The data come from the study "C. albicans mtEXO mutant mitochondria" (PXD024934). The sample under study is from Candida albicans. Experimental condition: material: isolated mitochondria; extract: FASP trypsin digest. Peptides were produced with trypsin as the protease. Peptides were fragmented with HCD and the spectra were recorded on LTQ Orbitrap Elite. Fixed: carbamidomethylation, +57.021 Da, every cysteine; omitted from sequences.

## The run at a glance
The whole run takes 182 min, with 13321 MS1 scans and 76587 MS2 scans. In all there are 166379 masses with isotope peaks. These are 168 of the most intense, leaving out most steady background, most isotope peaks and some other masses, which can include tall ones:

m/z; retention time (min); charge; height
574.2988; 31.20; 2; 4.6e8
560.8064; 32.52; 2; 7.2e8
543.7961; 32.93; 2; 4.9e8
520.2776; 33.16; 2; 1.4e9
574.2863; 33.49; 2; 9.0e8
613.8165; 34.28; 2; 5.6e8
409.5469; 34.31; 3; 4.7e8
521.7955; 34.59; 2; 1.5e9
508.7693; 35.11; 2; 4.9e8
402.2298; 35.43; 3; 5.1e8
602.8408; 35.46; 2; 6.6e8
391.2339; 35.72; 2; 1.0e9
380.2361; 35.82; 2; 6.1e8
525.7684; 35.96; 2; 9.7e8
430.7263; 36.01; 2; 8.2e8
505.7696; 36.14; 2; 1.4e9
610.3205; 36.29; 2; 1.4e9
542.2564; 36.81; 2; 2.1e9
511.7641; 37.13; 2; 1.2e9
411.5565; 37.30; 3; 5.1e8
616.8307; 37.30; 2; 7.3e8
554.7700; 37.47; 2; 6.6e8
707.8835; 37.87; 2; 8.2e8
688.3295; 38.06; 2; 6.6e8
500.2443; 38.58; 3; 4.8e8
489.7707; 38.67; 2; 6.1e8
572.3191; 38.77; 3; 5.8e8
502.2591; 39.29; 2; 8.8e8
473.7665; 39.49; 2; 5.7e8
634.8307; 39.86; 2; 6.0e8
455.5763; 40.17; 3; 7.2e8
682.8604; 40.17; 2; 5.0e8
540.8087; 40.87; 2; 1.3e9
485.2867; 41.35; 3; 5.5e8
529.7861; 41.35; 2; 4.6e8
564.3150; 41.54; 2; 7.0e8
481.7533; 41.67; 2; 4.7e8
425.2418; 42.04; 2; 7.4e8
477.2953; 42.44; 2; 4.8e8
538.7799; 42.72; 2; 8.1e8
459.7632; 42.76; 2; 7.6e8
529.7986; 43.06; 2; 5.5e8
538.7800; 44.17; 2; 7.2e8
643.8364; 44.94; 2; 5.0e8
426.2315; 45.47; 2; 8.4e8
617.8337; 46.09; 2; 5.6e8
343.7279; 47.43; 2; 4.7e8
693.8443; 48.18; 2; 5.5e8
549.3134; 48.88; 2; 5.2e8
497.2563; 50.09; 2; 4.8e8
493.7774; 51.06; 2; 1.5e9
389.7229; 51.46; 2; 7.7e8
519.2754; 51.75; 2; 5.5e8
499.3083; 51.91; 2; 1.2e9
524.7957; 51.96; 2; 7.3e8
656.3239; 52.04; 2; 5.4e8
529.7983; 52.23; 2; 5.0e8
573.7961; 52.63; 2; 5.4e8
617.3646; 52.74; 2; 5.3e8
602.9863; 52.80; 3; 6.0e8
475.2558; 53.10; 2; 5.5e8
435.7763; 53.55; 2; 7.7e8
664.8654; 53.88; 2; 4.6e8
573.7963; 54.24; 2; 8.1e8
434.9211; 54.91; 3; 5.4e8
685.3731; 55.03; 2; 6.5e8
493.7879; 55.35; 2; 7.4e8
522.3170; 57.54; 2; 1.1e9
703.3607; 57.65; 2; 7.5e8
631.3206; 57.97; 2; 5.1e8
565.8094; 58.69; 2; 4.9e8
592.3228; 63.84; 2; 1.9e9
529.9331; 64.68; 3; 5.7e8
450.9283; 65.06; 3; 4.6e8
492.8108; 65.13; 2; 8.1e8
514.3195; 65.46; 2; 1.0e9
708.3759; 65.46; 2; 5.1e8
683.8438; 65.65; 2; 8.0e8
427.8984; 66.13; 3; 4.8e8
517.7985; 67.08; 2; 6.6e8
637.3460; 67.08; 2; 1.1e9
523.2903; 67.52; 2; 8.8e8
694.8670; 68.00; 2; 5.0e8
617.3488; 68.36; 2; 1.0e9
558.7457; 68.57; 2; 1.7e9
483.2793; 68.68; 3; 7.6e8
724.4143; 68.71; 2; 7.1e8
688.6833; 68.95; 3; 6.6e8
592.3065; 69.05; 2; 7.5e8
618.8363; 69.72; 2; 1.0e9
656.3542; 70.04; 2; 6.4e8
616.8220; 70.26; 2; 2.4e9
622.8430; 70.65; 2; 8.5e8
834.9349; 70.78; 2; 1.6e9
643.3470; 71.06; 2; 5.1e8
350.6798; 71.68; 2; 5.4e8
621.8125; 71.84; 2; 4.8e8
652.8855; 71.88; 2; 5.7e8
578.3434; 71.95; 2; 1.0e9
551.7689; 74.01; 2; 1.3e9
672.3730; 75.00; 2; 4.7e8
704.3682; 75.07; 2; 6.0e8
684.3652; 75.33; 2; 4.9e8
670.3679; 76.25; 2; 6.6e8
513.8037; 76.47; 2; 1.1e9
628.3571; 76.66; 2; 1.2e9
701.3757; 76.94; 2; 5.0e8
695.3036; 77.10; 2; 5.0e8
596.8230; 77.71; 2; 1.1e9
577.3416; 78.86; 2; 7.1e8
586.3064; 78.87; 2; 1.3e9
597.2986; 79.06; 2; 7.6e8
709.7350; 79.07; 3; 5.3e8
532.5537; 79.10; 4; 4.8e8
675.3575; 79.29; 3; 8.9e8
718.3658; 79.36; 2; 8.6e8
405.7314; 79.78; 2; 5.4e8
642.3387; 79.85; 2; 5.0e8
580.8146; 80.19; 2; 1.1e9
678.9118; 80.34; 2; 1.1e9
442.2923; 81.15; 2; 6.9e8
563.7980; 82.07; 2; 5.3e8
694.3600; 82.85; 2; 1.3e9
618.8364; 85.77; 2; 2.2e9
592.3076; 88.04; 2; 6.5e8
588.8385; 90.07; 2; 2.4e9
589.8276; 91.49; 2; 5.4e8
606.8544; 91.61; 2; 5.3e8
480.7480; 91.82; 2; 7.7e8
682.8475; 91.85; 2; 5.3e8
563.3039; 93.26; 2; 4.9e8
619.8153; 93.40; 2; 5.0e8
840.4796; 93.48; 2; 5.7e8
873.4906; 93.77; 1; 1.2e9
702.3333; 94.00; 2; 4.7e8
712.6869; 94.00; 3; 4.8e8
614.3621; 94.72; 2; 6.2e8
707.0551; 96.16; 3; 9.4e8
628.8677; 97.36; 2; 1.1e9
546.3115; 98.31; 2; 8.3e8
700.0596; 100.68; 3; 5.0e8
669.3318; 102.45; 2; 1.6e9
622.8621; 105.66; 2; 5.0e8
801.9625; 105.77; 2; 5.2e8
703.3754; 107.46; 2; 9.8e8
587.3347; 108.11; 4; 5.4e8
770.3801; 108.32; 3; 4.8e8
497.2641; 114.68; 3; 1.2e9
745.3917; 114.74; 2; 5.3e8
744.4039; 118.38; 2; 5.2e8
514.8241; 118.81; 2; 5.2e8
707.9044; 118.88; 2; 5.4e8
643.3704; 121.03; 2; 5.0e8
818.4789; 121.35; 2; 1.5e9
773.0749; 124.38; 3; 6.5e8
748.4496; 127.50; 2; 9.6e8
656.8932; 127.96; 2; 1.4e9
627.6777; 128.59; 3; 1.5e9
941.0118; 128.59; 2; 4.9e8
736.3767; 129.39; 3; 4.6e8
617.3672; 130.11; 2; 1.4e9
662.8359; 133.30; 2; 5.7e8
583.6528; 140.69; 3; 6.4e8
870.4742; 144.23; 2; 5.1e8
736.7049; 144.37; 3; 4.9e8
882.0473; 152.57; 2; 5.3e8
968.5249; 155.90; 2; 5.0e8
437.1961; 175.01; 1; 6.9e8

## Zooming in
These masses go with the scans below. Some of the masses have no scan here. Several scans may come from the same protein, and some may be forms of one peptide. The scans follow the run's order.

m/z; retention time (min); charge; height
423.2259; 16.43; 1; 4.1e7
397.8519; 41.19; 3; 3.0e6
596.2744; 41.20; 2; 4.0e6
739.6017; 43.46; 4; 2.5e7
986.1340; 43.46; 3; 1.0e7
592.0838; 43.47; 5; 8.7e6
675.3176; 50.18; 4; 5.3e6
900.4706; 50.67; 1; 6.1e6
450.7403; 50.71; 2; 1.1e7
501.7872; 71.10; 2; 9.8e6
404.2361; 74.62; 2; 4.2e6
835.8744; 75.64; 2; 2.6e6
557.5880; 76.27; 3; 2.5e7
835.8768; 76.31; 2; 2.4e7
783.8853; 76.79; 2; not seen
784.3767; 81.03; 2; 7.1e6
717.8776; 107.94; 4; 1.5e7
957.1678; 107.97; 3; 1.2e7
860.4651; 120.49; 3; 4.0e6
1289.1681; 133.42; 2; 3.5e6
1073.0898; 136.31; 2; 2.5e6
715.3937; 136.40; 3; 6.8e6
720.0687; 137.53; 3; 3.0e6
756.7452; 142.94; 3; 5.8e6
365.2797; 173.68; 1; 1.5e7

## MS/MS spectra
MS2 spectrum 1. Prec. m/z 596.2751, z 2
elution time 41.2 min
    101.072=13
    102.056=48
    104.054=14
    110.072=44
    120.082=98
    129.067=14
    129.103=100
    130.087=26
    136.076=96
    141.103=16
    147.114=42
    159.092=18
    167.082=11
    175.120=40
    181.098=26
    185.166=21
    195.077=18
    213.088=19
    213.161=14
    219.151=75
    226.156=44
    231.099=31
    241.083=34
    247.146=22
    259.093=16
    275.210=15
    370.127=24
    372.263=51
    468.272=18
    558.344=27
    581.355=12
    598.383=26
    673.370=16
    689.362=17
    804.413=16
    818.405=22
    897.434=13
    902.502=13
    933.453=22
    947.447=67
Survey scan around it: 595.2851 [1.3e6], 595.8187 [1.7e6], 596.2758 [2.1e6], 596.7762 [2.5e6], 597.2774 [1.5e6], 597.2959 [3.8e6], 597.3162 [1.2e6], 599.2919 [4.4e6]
Sequences that fit:
* EEEMDWPKK, confident
Source protein: Mitochondrial import inner membrane translocase subunit TIM54 (TIM54, P48990)
Peak assignments:
m/z 102.056: a1
m/z 104.054: immonium M
m/z 129.103: y1-H2O
m/z 130.087: y1-NH3
m/z 147.114: y1
m/z 159.092: immonium W
m/z 231.099: a2
m/z 241.083: b2-H2O
m/z 259.093: b2
m/z 275.210: y2
m/z 370.127: b3-H2O
m/z 372.263: y3
m/z 558.344: y4
m/z 673.370: y5
m/z 804.413: y6
m/z 933.453: y7

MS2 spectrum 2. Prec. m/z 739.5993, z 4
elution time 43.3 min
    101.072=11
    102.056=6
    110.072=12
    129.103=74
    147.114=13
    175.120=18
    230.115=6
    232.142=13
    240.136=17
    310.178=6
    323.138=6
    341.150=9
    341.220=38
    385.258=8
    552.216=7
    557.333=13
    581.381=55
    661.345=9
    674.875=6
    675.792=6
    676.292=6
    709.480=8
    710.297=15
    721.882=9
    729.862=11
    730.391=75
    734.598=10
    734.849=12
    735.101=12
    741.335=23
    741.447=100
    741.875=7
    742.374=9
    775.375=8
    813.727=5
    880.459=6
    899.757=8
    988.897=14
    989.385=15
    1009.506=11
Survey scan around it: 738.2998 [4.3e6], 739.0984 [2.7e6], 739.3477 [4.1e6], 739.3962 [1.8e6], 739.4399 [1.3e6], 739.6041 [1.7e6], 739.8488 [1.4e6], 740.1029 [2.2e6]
Sequences that fit:
* EKEENPDKDDDNDEEQSNLKPVPLR as its M+2 isotope, unlikely
* EKEEN(+0.98)PDKDDDNDEEQSNLKPVPLR as its M+1 isotope, unlikely
* EKEENPDKDDDN(+0.98)DEEQSNLKPVPLR as its M+1 isotope, unlikely
* EKEENPDKDDDNDEEQSN(+0.98)LKPVPLR as its M+1 isotope, unlikely
Source protein: Mitochondrial import inner membrane translocase subunit TIM54 (TIM54, P48990), if the peptide is right
Peak assignments (first sequence):
m/z 101.072: immonium Q
m/z 102.056: a1
m/z 175.120: y1
m/z 240.136: b2-H2O
m/z 323.138: ENP-H2O internal
m/z 341.150: ENP internal
m/z 385.258: y3
m/z 581.381: y5
m/z 709.480: y6
m/z 710.297: b6-NH3
m/z 734.598: prec-H2O^4+
m/z 734.849: prec-NH3^4+
m/z 735.101: prec-NH3^4+ M+1
m/z 775.375: y20^3+

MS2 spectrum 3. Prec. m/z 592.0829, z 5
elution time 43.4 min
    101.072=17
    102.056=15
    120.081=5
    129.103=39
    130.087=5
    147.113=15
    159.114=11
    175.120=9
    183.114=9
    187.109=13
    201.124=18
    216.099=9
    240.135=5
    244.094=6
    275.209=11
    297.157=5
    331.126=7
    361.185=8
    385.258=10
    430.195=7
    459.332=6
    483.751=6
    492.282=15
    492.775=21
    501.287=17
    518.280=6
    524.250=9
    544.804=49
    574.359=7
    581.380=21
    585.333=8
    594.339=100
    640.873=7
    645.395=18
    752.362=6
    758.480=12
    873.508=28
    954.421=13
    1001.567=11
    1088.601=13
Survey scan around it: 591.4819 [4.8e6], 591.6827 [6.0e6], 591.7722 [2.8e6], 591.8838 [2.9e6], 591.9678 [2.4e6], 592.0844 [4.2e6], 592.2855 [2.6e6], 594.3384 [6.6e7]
Sequences that fit:
* EKEENPDKDDDNDEEQSNLKPVPLR as its M+3 isotope, possible
Source protein: Mitochondrial import inner membrane translocase subunit TIM54 (TIM54, P48990), if the peptide is right
Peak assignments:
m/z 101.072: immonium Q
m/z 102.056: a1
m/z 175.120: y1
m/z 240.135: b2-H2O
m/z 385.258: y3
m/z 581.380: y5
m/z 640.873: y11^2+

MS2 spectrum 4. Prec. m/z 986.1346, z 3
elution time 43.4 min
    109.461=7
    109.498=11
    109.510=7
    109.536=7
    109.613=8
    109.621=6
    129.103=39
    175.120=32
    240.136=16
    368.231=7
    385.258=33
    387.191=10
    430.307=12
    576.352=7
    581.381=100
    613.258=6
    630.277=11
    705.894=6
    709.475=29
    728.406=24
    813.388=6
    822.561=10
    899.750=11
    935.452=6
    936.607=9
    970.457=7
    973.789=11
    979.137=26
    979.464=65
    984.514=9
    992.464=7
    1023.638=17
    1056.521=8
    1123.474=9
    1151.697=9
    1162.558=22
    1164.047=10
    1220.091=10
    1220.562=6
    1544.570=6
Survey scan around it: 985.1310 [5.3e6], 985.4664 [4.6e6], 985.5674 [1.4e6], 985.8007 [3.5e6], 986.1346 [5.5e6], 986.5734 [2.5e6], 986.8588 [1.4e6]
Sequences that fit:
* EKEENPDKDDDNDEEQSNLKPVPLR as its M+3 isotope, confident
Source protein: Mitochondrial import inner membrane translocase subunit TIM54 (TIM54, P48990)
Peak assignments:
m/z 175.120: y1
m/z 240.136: b2-H2O
m/z 368.231: y3-NH3
m/z 385.258: y3
m/z 387.191: b3
m/z 576.352: y10^2+
m/z 581.381: y5
m/z 630.277: b5
m/z 709.475: y6
m/z 822.561: y7
m/z 936.607: y8
m/z 970.457: b8
m/z 979.137: prec-H2O^3+
m/z 979.464: prec-NH3^3+
m/z 992.464: y17^2+
m/z 1023.638: y9
m/z 1056.521: y18^2+
m/z 1151.697: y10
m/z 1162.558: y20^2+

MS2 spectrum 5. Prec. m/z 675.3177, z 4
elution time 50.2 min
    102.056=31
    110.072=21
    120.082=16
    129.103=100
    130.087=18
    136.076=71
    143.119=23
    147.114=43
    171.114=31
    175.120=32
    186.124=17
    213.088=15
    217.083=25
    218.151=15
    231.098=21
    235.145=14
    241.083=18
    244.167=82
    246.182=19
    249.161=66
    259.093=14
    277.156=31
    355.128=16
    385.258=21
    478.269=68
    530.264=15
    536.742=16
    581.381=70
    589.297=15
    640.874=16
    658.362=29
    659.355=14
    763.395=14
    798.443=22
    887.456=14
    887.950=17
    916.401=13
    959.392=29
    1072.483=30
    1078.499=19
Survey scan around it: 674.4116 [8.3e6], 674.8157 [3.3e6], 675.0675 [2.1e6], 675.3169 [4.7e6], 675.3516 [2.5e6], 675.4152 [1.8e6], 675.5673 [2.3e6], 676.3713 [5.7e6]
Sequences that fit:
* EENPDKDDDNDEEQSNLKPVPLR as its M+2 isotope, possible
Source protein: Mitochondrial import inner membrane translocase subunit TIM54 (TIM54, P48990), if the peptide is right
Peak assignments:
m/z 102.056: a1
m/z 175.120: y1
m/z 231.098: a2
m/z 241.083: b2-H2O
m/z 259.093: b2
m/z 355.128: b3-H2O
m/z 385.258: y3
m/z 581.381: y5
m/z 640.874: y11^2+

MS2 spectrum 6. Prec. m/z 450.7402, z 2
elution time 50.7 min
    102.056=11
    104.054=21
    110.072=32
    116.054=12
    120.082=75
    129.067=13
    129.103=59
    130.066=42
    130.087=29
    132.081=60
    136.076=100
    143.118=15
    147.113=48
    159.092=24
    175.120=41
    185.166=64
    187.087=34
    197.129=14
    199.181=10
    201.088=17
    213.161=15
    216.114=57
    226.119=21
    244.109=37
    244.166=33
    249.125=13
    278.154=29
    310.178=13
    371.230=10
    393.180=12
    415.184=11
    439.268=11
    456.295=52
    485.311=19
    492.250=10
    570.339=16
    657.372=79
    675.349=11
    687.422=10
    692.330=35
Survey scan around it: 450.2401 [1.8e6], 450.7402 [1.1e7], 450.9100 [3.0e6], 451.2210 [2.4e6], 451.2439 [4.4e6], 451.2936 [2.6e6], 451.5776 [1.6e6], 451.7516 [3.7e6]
Sequences that fit:
* GWSNPALR, confident
Source protein: Mitochondrial import inner membrane translocase subunit TIM54 (TIM54, P48990)
Peak assignments:
m/z 159.092: immonium W
m/z 175.120: y1
m/z 216.114: a2
m/z 244.109: b2
m/z 439.268: y4-NH3
m/z 456.295: y4
m/z 570.339: y5
m/z 657.372: y6

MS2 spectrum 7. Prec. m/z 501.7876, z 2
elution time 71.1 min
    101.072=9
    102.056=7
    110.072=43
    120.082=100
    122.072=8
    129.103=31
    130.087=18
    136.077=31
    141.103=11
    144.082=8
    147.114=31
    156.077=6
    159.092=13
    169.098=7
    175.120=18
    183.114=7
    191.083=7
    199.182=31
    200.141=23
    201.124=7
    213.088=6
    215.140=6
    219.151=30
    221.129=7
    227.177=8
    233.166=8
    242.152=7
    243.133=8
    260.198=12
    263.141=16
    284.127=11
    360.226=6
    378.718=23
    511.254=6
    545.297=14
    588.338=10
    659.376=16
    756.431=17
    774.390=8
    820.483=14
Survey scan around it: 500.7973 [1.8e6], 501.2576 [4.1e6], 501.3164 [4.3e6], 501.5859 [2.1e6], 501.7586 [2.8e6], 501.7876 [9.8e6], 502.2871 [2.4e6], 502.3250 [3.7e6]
Sequences that fit:
* VFPADINVK, confident
Source protein: Mitochondrial import inner membrane translocase subunit TIM54 (TIM54, P48990)
Peak assignments:
m/z 120.082: immonium F
m/z 129.103: y1-H2O
m/z 130.087: y1-NH3
m/z 147.114: y1
m/z 219.151: a2
m/z 284.127: PAD internal
m/z 360.226: y3
m/z 378.718: y7^2+
m/z 511.254: PADIN internal
m/z 588.338: y5
m/z 659.376: y6
m/z 756.431: y7

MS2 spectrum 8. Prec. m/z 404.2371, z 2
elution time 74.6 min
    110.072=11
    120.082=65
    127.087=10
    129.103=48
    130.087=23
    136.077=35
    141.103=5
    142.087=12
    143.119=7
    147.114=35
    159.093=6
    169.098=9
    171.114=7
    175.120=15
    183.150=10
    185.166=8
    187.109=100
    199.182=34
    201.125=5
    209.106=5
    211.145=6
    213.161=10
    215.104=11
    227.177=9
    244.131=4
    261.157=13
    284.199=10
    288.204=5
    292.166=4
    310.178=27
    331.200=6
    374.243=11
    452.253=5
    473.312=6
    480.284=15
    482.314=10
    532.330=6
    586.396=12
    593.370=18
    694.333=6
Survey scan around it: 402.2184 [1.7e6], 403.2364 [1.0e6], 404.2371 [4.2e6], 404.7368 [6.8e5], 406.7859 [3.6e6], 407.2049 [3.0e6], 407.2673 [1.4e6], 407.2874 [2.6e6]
Sequences that fit:
* DVLGLYK, probable
Source protein: Mitochondrial import inner membrane translocase subunit TIM54 (TIM54, P48990)
Peak assignments:
m/z 129.103: y1-H2O
m/z 130.087: y1-NH3
m/z 136.077: immonium Y
m/z 143.119: LG-CO internal
m/z 147.114: y1
m/z 171.114: LG internal
m/z 185.166: VL-CO internal
m/z 187.109: a2
m/z 213.161: VL internal
m/z 215.104: b2
m/z 284.199: LGL internal
m/z 292.166: y2-H2O
m/z 310.178: y2
m/z 480.284: y4
m/z 593.370: y5

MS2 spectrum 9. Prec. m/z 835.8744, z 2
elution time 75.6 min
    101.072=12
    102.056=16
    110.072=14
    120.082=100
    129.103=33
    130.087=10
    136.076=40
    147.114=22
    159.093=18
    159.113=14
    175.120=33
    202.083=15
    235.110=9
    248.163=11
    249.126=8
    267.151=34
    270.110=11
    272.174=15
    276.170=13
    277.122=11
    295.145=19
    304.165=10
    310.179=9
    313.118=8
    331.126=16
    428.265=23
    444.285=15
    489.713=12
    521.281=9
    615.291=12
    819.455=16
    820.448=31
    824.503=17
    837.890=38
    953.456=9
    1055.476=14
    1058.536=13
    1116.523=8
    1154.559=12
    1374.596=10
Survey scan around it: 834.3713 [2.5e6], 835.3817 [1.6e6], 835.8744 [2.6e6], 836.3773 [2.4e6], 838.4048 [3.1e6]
Sequences that fit:
* NSEWVQELEHDER, confident
Source protein: Mitochondrial import inner membrane translocase subunit TIM54 (TIM54, P48990)
Peak assignments:
m/z 101.072: immonium Q
m/z 102.056: immonium E
m/z 110.072: immonium H
m/z 159.093: immonium W
m/z 175.120: y1
m/z 202.083: b2
m/z 304.165: y2
m/z 313.118: b3-H2O
m/z 331.126: b3
m/z 1055.476: y8
m/z 1154.559: y9

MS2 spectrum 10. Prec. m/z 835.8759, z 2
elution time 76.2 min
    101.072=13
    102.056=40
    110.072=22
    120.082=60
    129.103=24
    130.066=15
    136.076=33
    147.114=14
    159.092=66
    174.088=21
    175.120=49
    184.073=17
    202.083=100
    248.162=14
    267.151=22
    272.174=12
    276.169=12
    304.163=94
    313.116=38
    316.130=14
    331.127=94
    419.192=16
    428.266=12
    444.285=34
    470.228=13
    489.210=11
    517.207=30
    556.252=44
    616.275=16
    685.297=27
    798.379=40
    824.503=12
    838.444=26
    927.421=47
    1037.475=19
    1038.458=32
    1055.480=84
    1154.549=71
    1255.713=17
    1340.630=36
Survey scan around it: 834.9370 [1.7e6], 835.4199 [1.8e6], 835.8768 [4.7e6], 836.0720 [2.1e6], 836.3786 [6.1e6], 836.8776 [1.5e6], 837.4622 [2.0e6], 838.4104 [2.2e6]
The same precursor as scan 9. Shared peaks include scan 9's b2, b3, y1, y2, y8 and y9.
Sequences that fit:
* NSEWVQELEHDER, confident
Source protein: Mitochondrial import inner membrane translocase subunit TIM54 (TIM54, P48990)
Peak assignments:
m/z 101.072: immonium Q
m/z 102.056: immonium E
m/z 110.072: immonium H
m/z 159.092: immonium W
m/z 174.088: a2
m/z 175.120: y1
m/z 184.073: b2-H2O
m/z 202.083: b2
m/z 304.163: y2
m/z 313.116: b3-H2O
m/z 316.130: EW internal
m/z 331.127: b3
m/z 419.192: y3
m/z 489.210: a4
m/z 517.207: b4
m/z 556.252: y4
m/z 616.275: b5
m/z 685.297: y5
m/z 798.379: y6
m/z 927.421: y7
m/z 1037.475: y8-H2O
m/z 1038.458: y8-NH3
m/z 1055.480: y8
m/z 1154.549: y9
m/z 1340.630: y10

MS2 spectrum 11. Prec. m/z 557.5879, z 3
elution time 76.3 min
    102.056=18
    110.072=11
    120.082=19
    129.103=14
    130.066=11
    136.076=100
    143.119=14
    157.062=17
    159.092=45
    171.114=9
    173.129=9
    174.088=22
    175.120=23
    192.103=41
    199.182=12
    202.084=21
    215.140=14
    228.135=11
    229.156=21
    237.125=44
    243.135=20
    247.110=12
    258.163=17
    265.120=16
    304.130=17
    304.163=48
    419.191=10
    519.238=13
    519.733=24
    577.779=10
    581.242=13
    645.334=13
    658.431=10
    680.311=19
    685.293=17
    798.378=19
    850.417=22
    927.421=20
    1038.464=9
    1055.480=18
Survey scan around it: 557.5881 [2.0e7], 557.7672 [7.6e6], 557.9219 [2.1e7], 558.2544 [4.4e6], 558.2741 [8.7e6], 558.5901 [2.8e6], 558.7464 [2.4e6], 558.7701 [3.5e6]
Same neutral mass as scan 10, at another charge and at about the same time. The peaks in common include scan 10's b2, y1, y2, y3, y5, y6, y7 and y8.
Sequences that fit:
* NSEWVQELEHDER, confident
Source protein: Mitochondrial import inner membrane translocase subunit TIM54 (TIM54, P48990)
Peak assignments:
m/z 102.056: immonium E
m/z 110.072: immonium H
m/z 159.092: immonium W
m/z 174.088: a2
m/z 175.120: y1
m/z 202.084: b2
m/z 304.163: y2
m/z 419.191: y3
m/z 519.238: y8-H2O^2+
m/z 519.733: y8-NH3^2+
m/z 577.779: y9^2+
m/z 685.293: y5
m/z 798.378: y6
m/z 927.421: y7
m/z 1055.480: y8

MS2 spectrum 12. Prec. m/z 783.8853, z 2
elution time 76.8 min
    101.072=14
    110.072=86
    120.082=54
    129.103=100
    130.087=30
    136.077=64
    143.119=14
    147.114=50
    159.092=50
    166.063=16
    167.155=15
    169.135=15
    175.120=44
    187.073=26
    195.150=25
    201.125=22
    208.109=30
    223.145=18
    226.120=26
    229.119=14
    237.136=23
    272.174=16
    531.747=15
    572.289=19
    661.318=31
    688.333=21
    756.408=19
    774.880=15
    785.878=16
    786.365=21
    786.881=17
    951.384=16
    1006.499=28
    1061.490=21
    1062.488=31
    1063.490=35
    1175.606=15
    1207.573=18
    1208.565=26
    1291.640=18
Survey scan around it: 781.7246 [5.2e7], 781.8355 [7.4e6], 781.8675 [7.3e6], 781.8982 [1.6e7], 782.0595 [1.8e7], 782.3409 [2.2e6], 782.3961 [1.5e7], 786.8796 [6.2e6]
Sequences that fit:
* QFGEVSYGANEIPR, probable
Source protein: Mitochondrial import inner membrane translocase subunit TIM54 (TIM54, P48990)
Peak assignments:
m/z 101.072: a1
m/z 120.082: immonium F
m/z 136.077: immonium Y
m/z 175.120: y1
m/z 272.174: y2
m/z 756.408: y7
m/z 774.880: prec-H2O^2+
m/z 1006.499: y9
m/z 1291.640: y12

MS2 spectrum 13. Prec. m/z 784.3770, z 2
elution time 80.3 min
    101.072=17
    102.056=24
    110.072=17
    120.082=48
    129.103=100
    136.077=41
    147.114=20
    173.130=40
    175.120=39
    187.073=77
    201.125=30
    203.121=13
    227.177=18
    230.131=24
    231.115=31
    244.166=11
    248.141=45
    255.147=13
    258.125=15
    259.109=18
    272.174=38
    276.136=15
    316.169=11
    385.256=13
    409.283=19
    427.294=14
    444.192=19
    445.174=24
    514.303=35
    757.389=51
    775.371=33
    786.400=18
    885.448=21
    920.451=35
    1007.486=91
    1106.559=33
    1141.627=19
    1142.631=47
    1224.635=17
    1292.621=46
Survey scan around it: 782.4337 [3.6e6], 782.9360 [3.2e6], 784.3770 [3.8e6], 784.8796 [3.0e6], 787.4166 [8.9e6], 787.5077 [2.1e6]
Against scan 12, the neutral mass is about 0.98 Da heavier. Recurring here: scan 12's y1 and y2. Moved by the same mass: that scan's y7 to 757.389, y9 to 1007.486, y12 to 1292.621.
Sequences that fit:
* QFGEVSYGAN(+0.98)EIPR, confident
Source protein: Mitochondrial import inner membrane translocase subunit TIM54 (TIM54, P48990)
Peak assignments:
m/z 101.072: a1
m/z 102.056: immonium E
m/z 120.082: immonium F
m/z 136.077: immonium Y
m/z 175.120: y1
m/z 187.073: GE internal
m/z 248.141: a2
m/z 255.147: y2-NH3
m/z 258.125: b2-H2O
m/z 259.109: b2-NH3
m/z 272.174: y2
m/z 276.136: b2
m/z 385.256: y3
m/z 444.192: b4-H2O
m/z 445.174: b4-NH3
m/z 514.303: y4
m/z 757.389: y7
m/z 775.371: prec-H2O^2+
m/z 920.451: y8
m/z 1007.486: y9
m/z 1106.559: y10
m/z 1292.621: y12

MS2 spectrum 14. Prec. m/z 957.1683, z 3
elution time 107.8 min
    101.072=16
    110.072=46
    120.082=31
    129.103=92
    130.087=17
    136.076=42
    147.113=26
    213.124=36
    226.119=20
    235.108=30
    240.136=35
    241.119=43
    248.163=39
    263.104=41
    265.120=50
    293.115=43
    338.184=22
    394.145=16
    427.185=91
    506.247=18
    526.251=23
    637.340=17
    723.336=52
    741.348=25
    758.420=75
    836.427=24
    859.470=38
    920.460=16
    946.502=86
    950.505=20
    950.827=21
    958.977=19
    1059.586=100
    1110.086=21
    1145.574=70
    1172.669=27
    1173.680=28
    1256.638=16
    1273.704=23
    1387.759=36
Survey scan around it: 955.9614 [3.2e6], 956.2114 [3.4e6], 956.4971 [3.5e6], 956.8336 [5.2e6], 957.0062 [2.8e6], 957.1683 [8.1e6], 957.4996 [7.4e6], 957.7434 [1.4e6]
Sequences that fit:
* EYLSGVHEGLLGPLEKPQSVIDEETK as its M+2 isotope, probable
Source protein: Mitochondrial import inner membrane translocase subunit TIM54 (TIM54, P48990)
Peak assignments:
m/z 101.072: immonium Q
m/z 110.072: immonium H
m/z 129.103: y1-H2O
m/z 130.087: y1-NH3
m/z 136.076: immonium Y
m/z 147.113: y1
m/z 248.163: y2
m/z 265.120: a2
m/z 293.115: b2
m/z 506.247: y4
m/z 637.340: y11^2+
m/z 920.460: y8
m/z 950.827: prec-NH3^3+
m/z 1110.086: y20^2+
m/z 1145.574: y10
m/z 1256.638: y11-NH3

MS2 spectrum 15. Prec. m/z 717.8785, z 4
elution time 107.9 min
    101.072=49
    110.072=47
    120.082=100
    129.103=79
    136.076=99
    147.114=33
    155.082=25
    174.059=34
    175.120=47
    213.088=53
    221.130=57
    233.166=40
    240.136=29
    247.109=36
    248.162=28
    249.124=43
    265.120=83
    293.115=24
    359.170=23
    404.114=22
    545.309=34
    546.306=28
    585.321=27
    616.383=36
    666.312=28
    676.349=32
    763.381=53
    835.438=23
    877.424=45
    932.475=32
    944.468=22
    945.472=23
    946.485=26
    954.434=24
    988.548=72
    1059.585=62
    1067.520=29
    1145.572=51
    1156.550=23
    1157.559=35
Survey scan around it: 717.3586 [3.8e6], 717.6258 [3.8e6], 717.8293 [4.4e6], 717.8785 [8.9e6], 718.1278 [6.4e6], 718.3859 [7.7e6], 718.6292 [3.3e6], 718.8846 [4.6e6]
Sequences that fit:
* EYLSGVHEGLLGPLEKPQSVIDEETK as its M+1 isotope, possible
Source protein: Mitochondrial import inner membrane translocase subunit TIM54 (TIM54, P48990), if the peptide is right
Peak assignments:
m/z 101.072: immonium Q
m/z 110.072: immonium H
m/z 129.103: y1-H2O
m/z 136.076: immonium Y
m/z 147.114: y1
m/z 248.162: y2
m/z 265.120: a2
m/z 293.115: b2
m/z 359.170: y6-NH3^2+
m/z 835.438: y15^2+
m/z 954.434: b9-H2O
m/z 1067.520: b10-H2O
m/z 1145.572: y10

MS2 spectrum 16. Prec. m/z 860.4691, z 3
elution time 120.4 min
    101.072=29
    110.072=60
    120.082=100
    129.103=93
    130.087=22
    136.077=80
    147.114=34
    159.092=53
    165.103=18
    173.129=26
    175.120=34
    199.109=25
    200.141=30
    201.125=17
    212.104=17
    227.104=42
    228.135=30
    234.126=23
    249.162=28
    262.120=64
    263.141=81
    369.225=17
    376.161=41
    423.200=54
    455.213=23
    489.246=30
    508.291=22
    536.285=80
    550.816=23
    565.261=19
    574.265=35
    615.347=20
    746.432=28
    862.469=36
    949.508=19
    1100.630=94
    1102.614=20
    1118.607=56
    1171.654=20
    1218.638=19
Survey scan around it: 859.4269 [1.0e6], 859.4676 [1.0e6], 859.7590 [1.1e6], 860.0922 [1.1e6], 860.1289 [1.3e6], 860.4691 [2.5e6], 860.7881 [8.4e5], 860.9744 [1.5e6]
Sequences that fit:
* YIKPEDYANAQLAPELDLSTVVK as its M+2 isotope, possible
Source protein: Mitochondrial import inner membrane translocase subunit TIM54 (TIM54, P48990), if the peptide is right
Peak assignments:
m/z 101.072: immonium Q
m/z 129.103: y1-H2O
m/z 130.087: y1-NH3
m/z 136.077: immonium Y
m/z 147.114: y1
m/z 173.129: y3^2+
m/z 249.162: a2
m/z 455.213: b7^2+
m/z 550.816: y10^2+
m/z 574.265: b10-H2O^2+
m/z 1100.630: y10
m/z 1171.654: y11

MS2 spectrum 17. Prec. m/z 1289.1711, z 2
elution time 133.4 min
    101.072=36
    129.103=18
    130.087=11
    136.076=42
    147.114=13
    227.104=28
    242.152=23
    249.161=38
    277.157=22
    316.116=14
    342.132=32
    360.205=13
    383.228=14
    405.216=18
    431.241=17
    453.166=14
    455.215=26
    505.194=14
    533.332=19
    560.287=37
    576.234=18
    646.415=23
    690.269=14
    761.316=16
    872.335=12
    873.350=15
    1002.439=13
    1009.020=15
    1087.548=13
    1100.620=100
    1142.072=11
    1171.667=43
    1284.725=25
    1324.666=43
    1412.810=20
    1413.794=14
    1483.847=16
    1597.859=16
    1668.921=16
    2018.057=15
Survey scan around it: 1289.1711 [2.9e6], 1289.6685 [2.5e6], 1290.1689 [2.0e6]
Sequences that fit:
* YIKPEDYANAQLAPELDLSTVVK, probable
Source protein: Mitochondrial import inner membrane translocase subunit TIM54 (TIM54, P48990)
Peak assignments:
m/z 101.072: immonium Q
m/z 129.103: y1-H2O
m/z 130.087: y1-NH3
m/z 136.076: immonium Y
m/z 147.114: y1
m/z 227.104: PE internal
m/z 242.152: QL internal
m/z 249.161: a2
m/z 277.157: b2
m/z 342.132: PED internal
m/z 455.215: PELD internal
m/z 505.194: PEDY internal
m/z 533.332: y5
m/z 576.234: PEDYA internal
m/z 646.415: y6
m/z 1100.620: y10
m/z 1171.667: y11
m/z 1284.725: y12
m/z 1412.810: y13
m/z 1483.847: y14
m/z 1668.921: y16

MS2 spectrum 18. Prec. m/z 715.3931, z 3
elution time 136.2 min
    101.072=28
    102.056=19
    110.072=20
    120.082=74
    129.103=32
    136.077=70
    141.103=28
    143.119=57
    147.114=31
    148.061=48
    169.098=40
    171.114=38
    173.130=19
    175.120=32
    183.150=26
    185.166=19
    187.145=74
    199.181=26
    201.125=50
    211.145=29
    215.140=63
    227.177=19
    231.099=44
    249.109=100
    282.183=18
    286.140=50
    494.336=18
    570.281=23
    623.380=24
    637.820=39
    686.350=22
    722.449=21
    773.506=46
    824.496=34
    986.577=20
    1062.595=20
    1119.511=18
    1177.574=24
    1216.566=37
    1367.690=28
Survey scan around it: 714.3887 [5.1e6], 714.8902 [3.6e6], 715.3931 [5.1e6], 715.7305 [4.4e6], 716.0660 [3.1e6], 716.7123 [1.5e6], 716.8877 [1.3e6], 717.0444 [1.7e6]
Sequences that fit:
* KLSIFIAPPPNDFLDESLK, possible
Source protein: Mitochondrial import inner membrane translocase subunit TIM54 (TIM54, P48990), if the peptide is right
Peak assignments:
m/z 102.056: immonium E
m/z 120.082: immonium F
m/z 129.103: y1-H2O
m/z 147.114: y1
m/z 637.820: y11^2+
m/z 686.350: y12^2+
m/z 773.506: b7
m/z 1177.574: y10
Probable co-eluting peptide: APLLVEVQETVTE (2+, m/z 714.39): y1 148.061, b2 169.098, y2 249.109, b3 282.183, b5 494.336, b6 623.380, b7 722.449

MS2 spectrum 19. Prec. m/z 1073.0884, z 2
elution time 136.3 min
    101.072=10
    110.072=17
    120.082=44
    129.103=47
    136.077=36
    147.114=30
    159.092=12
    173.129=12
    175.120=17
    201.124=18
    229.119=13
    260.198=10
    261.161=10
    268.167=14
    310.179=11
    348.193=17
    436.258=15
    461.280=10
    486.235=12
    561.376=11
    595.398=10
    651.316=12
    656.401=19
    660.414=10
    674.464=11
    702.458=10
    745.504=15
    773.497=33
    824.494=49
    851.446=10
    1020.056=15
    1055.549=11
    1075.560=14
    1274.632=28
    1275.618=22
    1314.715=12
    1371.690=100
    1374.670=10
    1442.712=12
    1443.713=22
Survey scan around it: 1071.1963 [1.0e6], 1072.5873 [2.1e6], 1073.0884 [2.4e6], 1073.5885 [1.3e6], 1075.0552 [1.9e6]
Sequences that fit:
* KLSIFIAPPPNDFLDESLK as its M+1 isotope, probable
Source protein: Mitochondrial import inner membrane translocase subunit TIM54 (TIM54, P48990)
Peak assignments:
m/z 120.082: immonium F
m/z 129.103: y1-H2O
m/z 147.114: y1
m/z 260.198: y2
m/z 348.193: SIF internal
m/z 461.280: LSIF internal
m/z 674.464: a6
m/z 702.458: b6
m/z 745.504: a7
m/z 773.497: b7
m/z 851.446: y7
m/z 1274.632: y11
m/z 1371.690: y12
m/z 1442.712: y13
m/z 1443.713: y13 M+1

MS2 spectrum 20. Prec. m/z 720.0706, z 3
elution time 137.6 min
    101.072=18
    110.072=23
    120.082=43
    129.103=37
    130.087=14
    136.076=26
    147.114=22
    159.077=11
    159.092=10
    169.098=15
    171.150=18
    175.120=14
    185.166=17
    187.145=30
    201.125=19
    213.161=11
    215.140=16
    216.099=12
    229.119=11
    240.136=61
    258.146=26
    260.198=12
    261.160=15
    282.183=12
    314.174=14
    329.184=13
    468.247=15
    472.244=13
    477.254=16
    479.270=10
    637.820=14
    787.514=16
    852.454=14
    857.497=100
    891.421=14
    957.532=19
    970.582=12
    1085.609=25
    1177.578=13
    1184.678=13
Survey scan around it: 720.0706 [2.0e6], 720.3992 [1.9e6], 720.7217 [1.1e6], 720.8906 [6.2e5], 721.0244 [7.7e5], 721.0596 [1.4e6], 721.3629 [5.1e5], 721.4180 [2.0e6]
Sequences that fit: not identified

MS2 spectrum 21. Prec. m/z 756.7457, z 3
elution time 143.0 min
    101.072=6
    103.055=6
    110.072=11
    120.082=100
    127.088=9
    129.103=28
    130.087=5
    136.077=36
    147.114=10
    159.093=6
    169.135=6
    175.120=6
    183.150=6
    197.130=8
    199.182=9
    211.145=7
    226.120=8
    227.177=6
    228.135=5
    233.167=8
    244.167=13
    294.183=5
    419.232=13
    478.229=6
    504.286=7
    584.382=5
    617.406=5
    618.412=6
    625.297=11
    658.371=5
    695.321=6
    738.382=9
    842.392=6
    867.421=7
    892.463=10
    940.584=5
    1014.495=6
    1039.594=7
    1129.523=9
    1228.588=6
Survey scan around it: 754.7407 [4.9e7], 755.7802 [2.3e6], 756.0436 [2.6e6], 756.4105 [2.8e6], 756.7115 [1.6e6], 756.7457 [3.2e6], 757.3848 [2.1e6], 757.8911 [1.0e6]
Sequences that fit:
* FIKPVLNAGVVDFEIFSESR as its M+1 isotope, probable
Source protein: Mitochondrial import inner membrane translocase subunit TIM54 (TIM54, P48990)
Peak assignments:
m/z 120.082: immonium F
m/z 175.120: y1
m/z 228.135: AGV internal
m/z 233.167: a2
m/z 478.229: y4
m/z 625.297: y5
m/z 738.382: y6
m/z 867.421: y7
m/z 1014.495: y8
m/z 1129.523: y9
m/z 1228.588: y10

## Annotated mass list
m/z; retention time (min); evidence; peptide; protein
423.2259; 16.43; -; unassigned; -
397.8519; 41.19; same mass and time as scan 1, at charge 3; EEEMDWPKK; TIM54
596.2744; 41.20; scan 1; EEEMDWPKK; TIM54
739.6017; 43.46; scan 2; EKEENPDKDDDNDEEQSNLKPVPLR as its M+2 isotope (only a guess); TIM54, if the peptide is right
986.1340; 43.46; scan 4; EKEENPDKDDDNDEEQSNLKPVPLR as its M+3 isotope; TIM54
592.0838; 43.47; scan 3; EKEENPDKDDDNDEEQSNLKPVPLR as its M+3 isotope (uncertain); TIM54, if the peptide is right
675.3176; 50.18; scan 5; EENPDKDDDNDEEQSNLKPVPLR as its M+2 isotope (uncertain); TIM54, if the peptide is right
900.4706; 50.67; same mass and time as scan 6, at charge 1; GWSNPALR; TIM54
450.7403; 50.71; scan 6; GWSNPALR; TIM54
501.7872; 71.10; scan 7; VFPADINVK; TIM54
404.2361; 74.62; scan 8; DVLGLYK; TIM54
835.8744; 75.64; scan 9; NSEWVQELEHDER; TIM54
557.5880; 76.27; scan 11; NSEWVQELEHDER; TIM54
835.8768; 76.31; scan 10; NSEWVQELEHDER; TIM54
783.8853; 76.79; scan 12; QFGEVSYGANEIPR; TIM54
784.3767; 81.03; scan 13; QFGEVSYGAN(+0.98)EIPR; TIM54
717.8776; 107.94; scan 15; EYLSGVHEGLLGPLEKPQSVIDEETK as its M+1 isotope (uncertain); TIM54, if the peptide is right
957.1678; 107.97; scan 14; EYLSGVHEGLLGPLEKPQSVIDEETK as its M+2 isotope; TIM54
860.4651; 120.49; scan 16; YIKPEDYANAQLAPELDLSTVVK as its M+2 isotope (only a guess); TIM54, if the peptide is right
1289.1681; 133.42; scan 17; YIKPEDYANAQLAPELDLSTVVK; TIM54
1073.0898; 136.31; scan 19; KLSIFIAPPPNDFLDESLK as its M+1 isotope; TIM54
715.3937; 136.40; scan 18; KLSIFIAPPPNDFLDESLK (uncertain); TIM54, if the peptide is right
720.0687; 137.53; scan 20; unassigned; -
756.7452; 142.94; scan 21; FIKPVLNAGVVDFEIFSESR as its M+1 isotope; TIM54
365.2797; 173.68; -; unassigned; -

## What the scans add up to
- Scans 1, 4, 6, 7, 8, 9, 10, 11, 12, 13, 14, 17, 19 and 21: 11 peptides of Mitochondrial import inner membrane translocase subunit TIM54 (TIM54, P48990). These scans cover residues 12-19, 67-99, 104-123, 175-190, 213-238, 246-293, 362-370 and 379-391 of its 400 residues. Scans 2, 3, 5, 15, 16 and 18 may belong here too.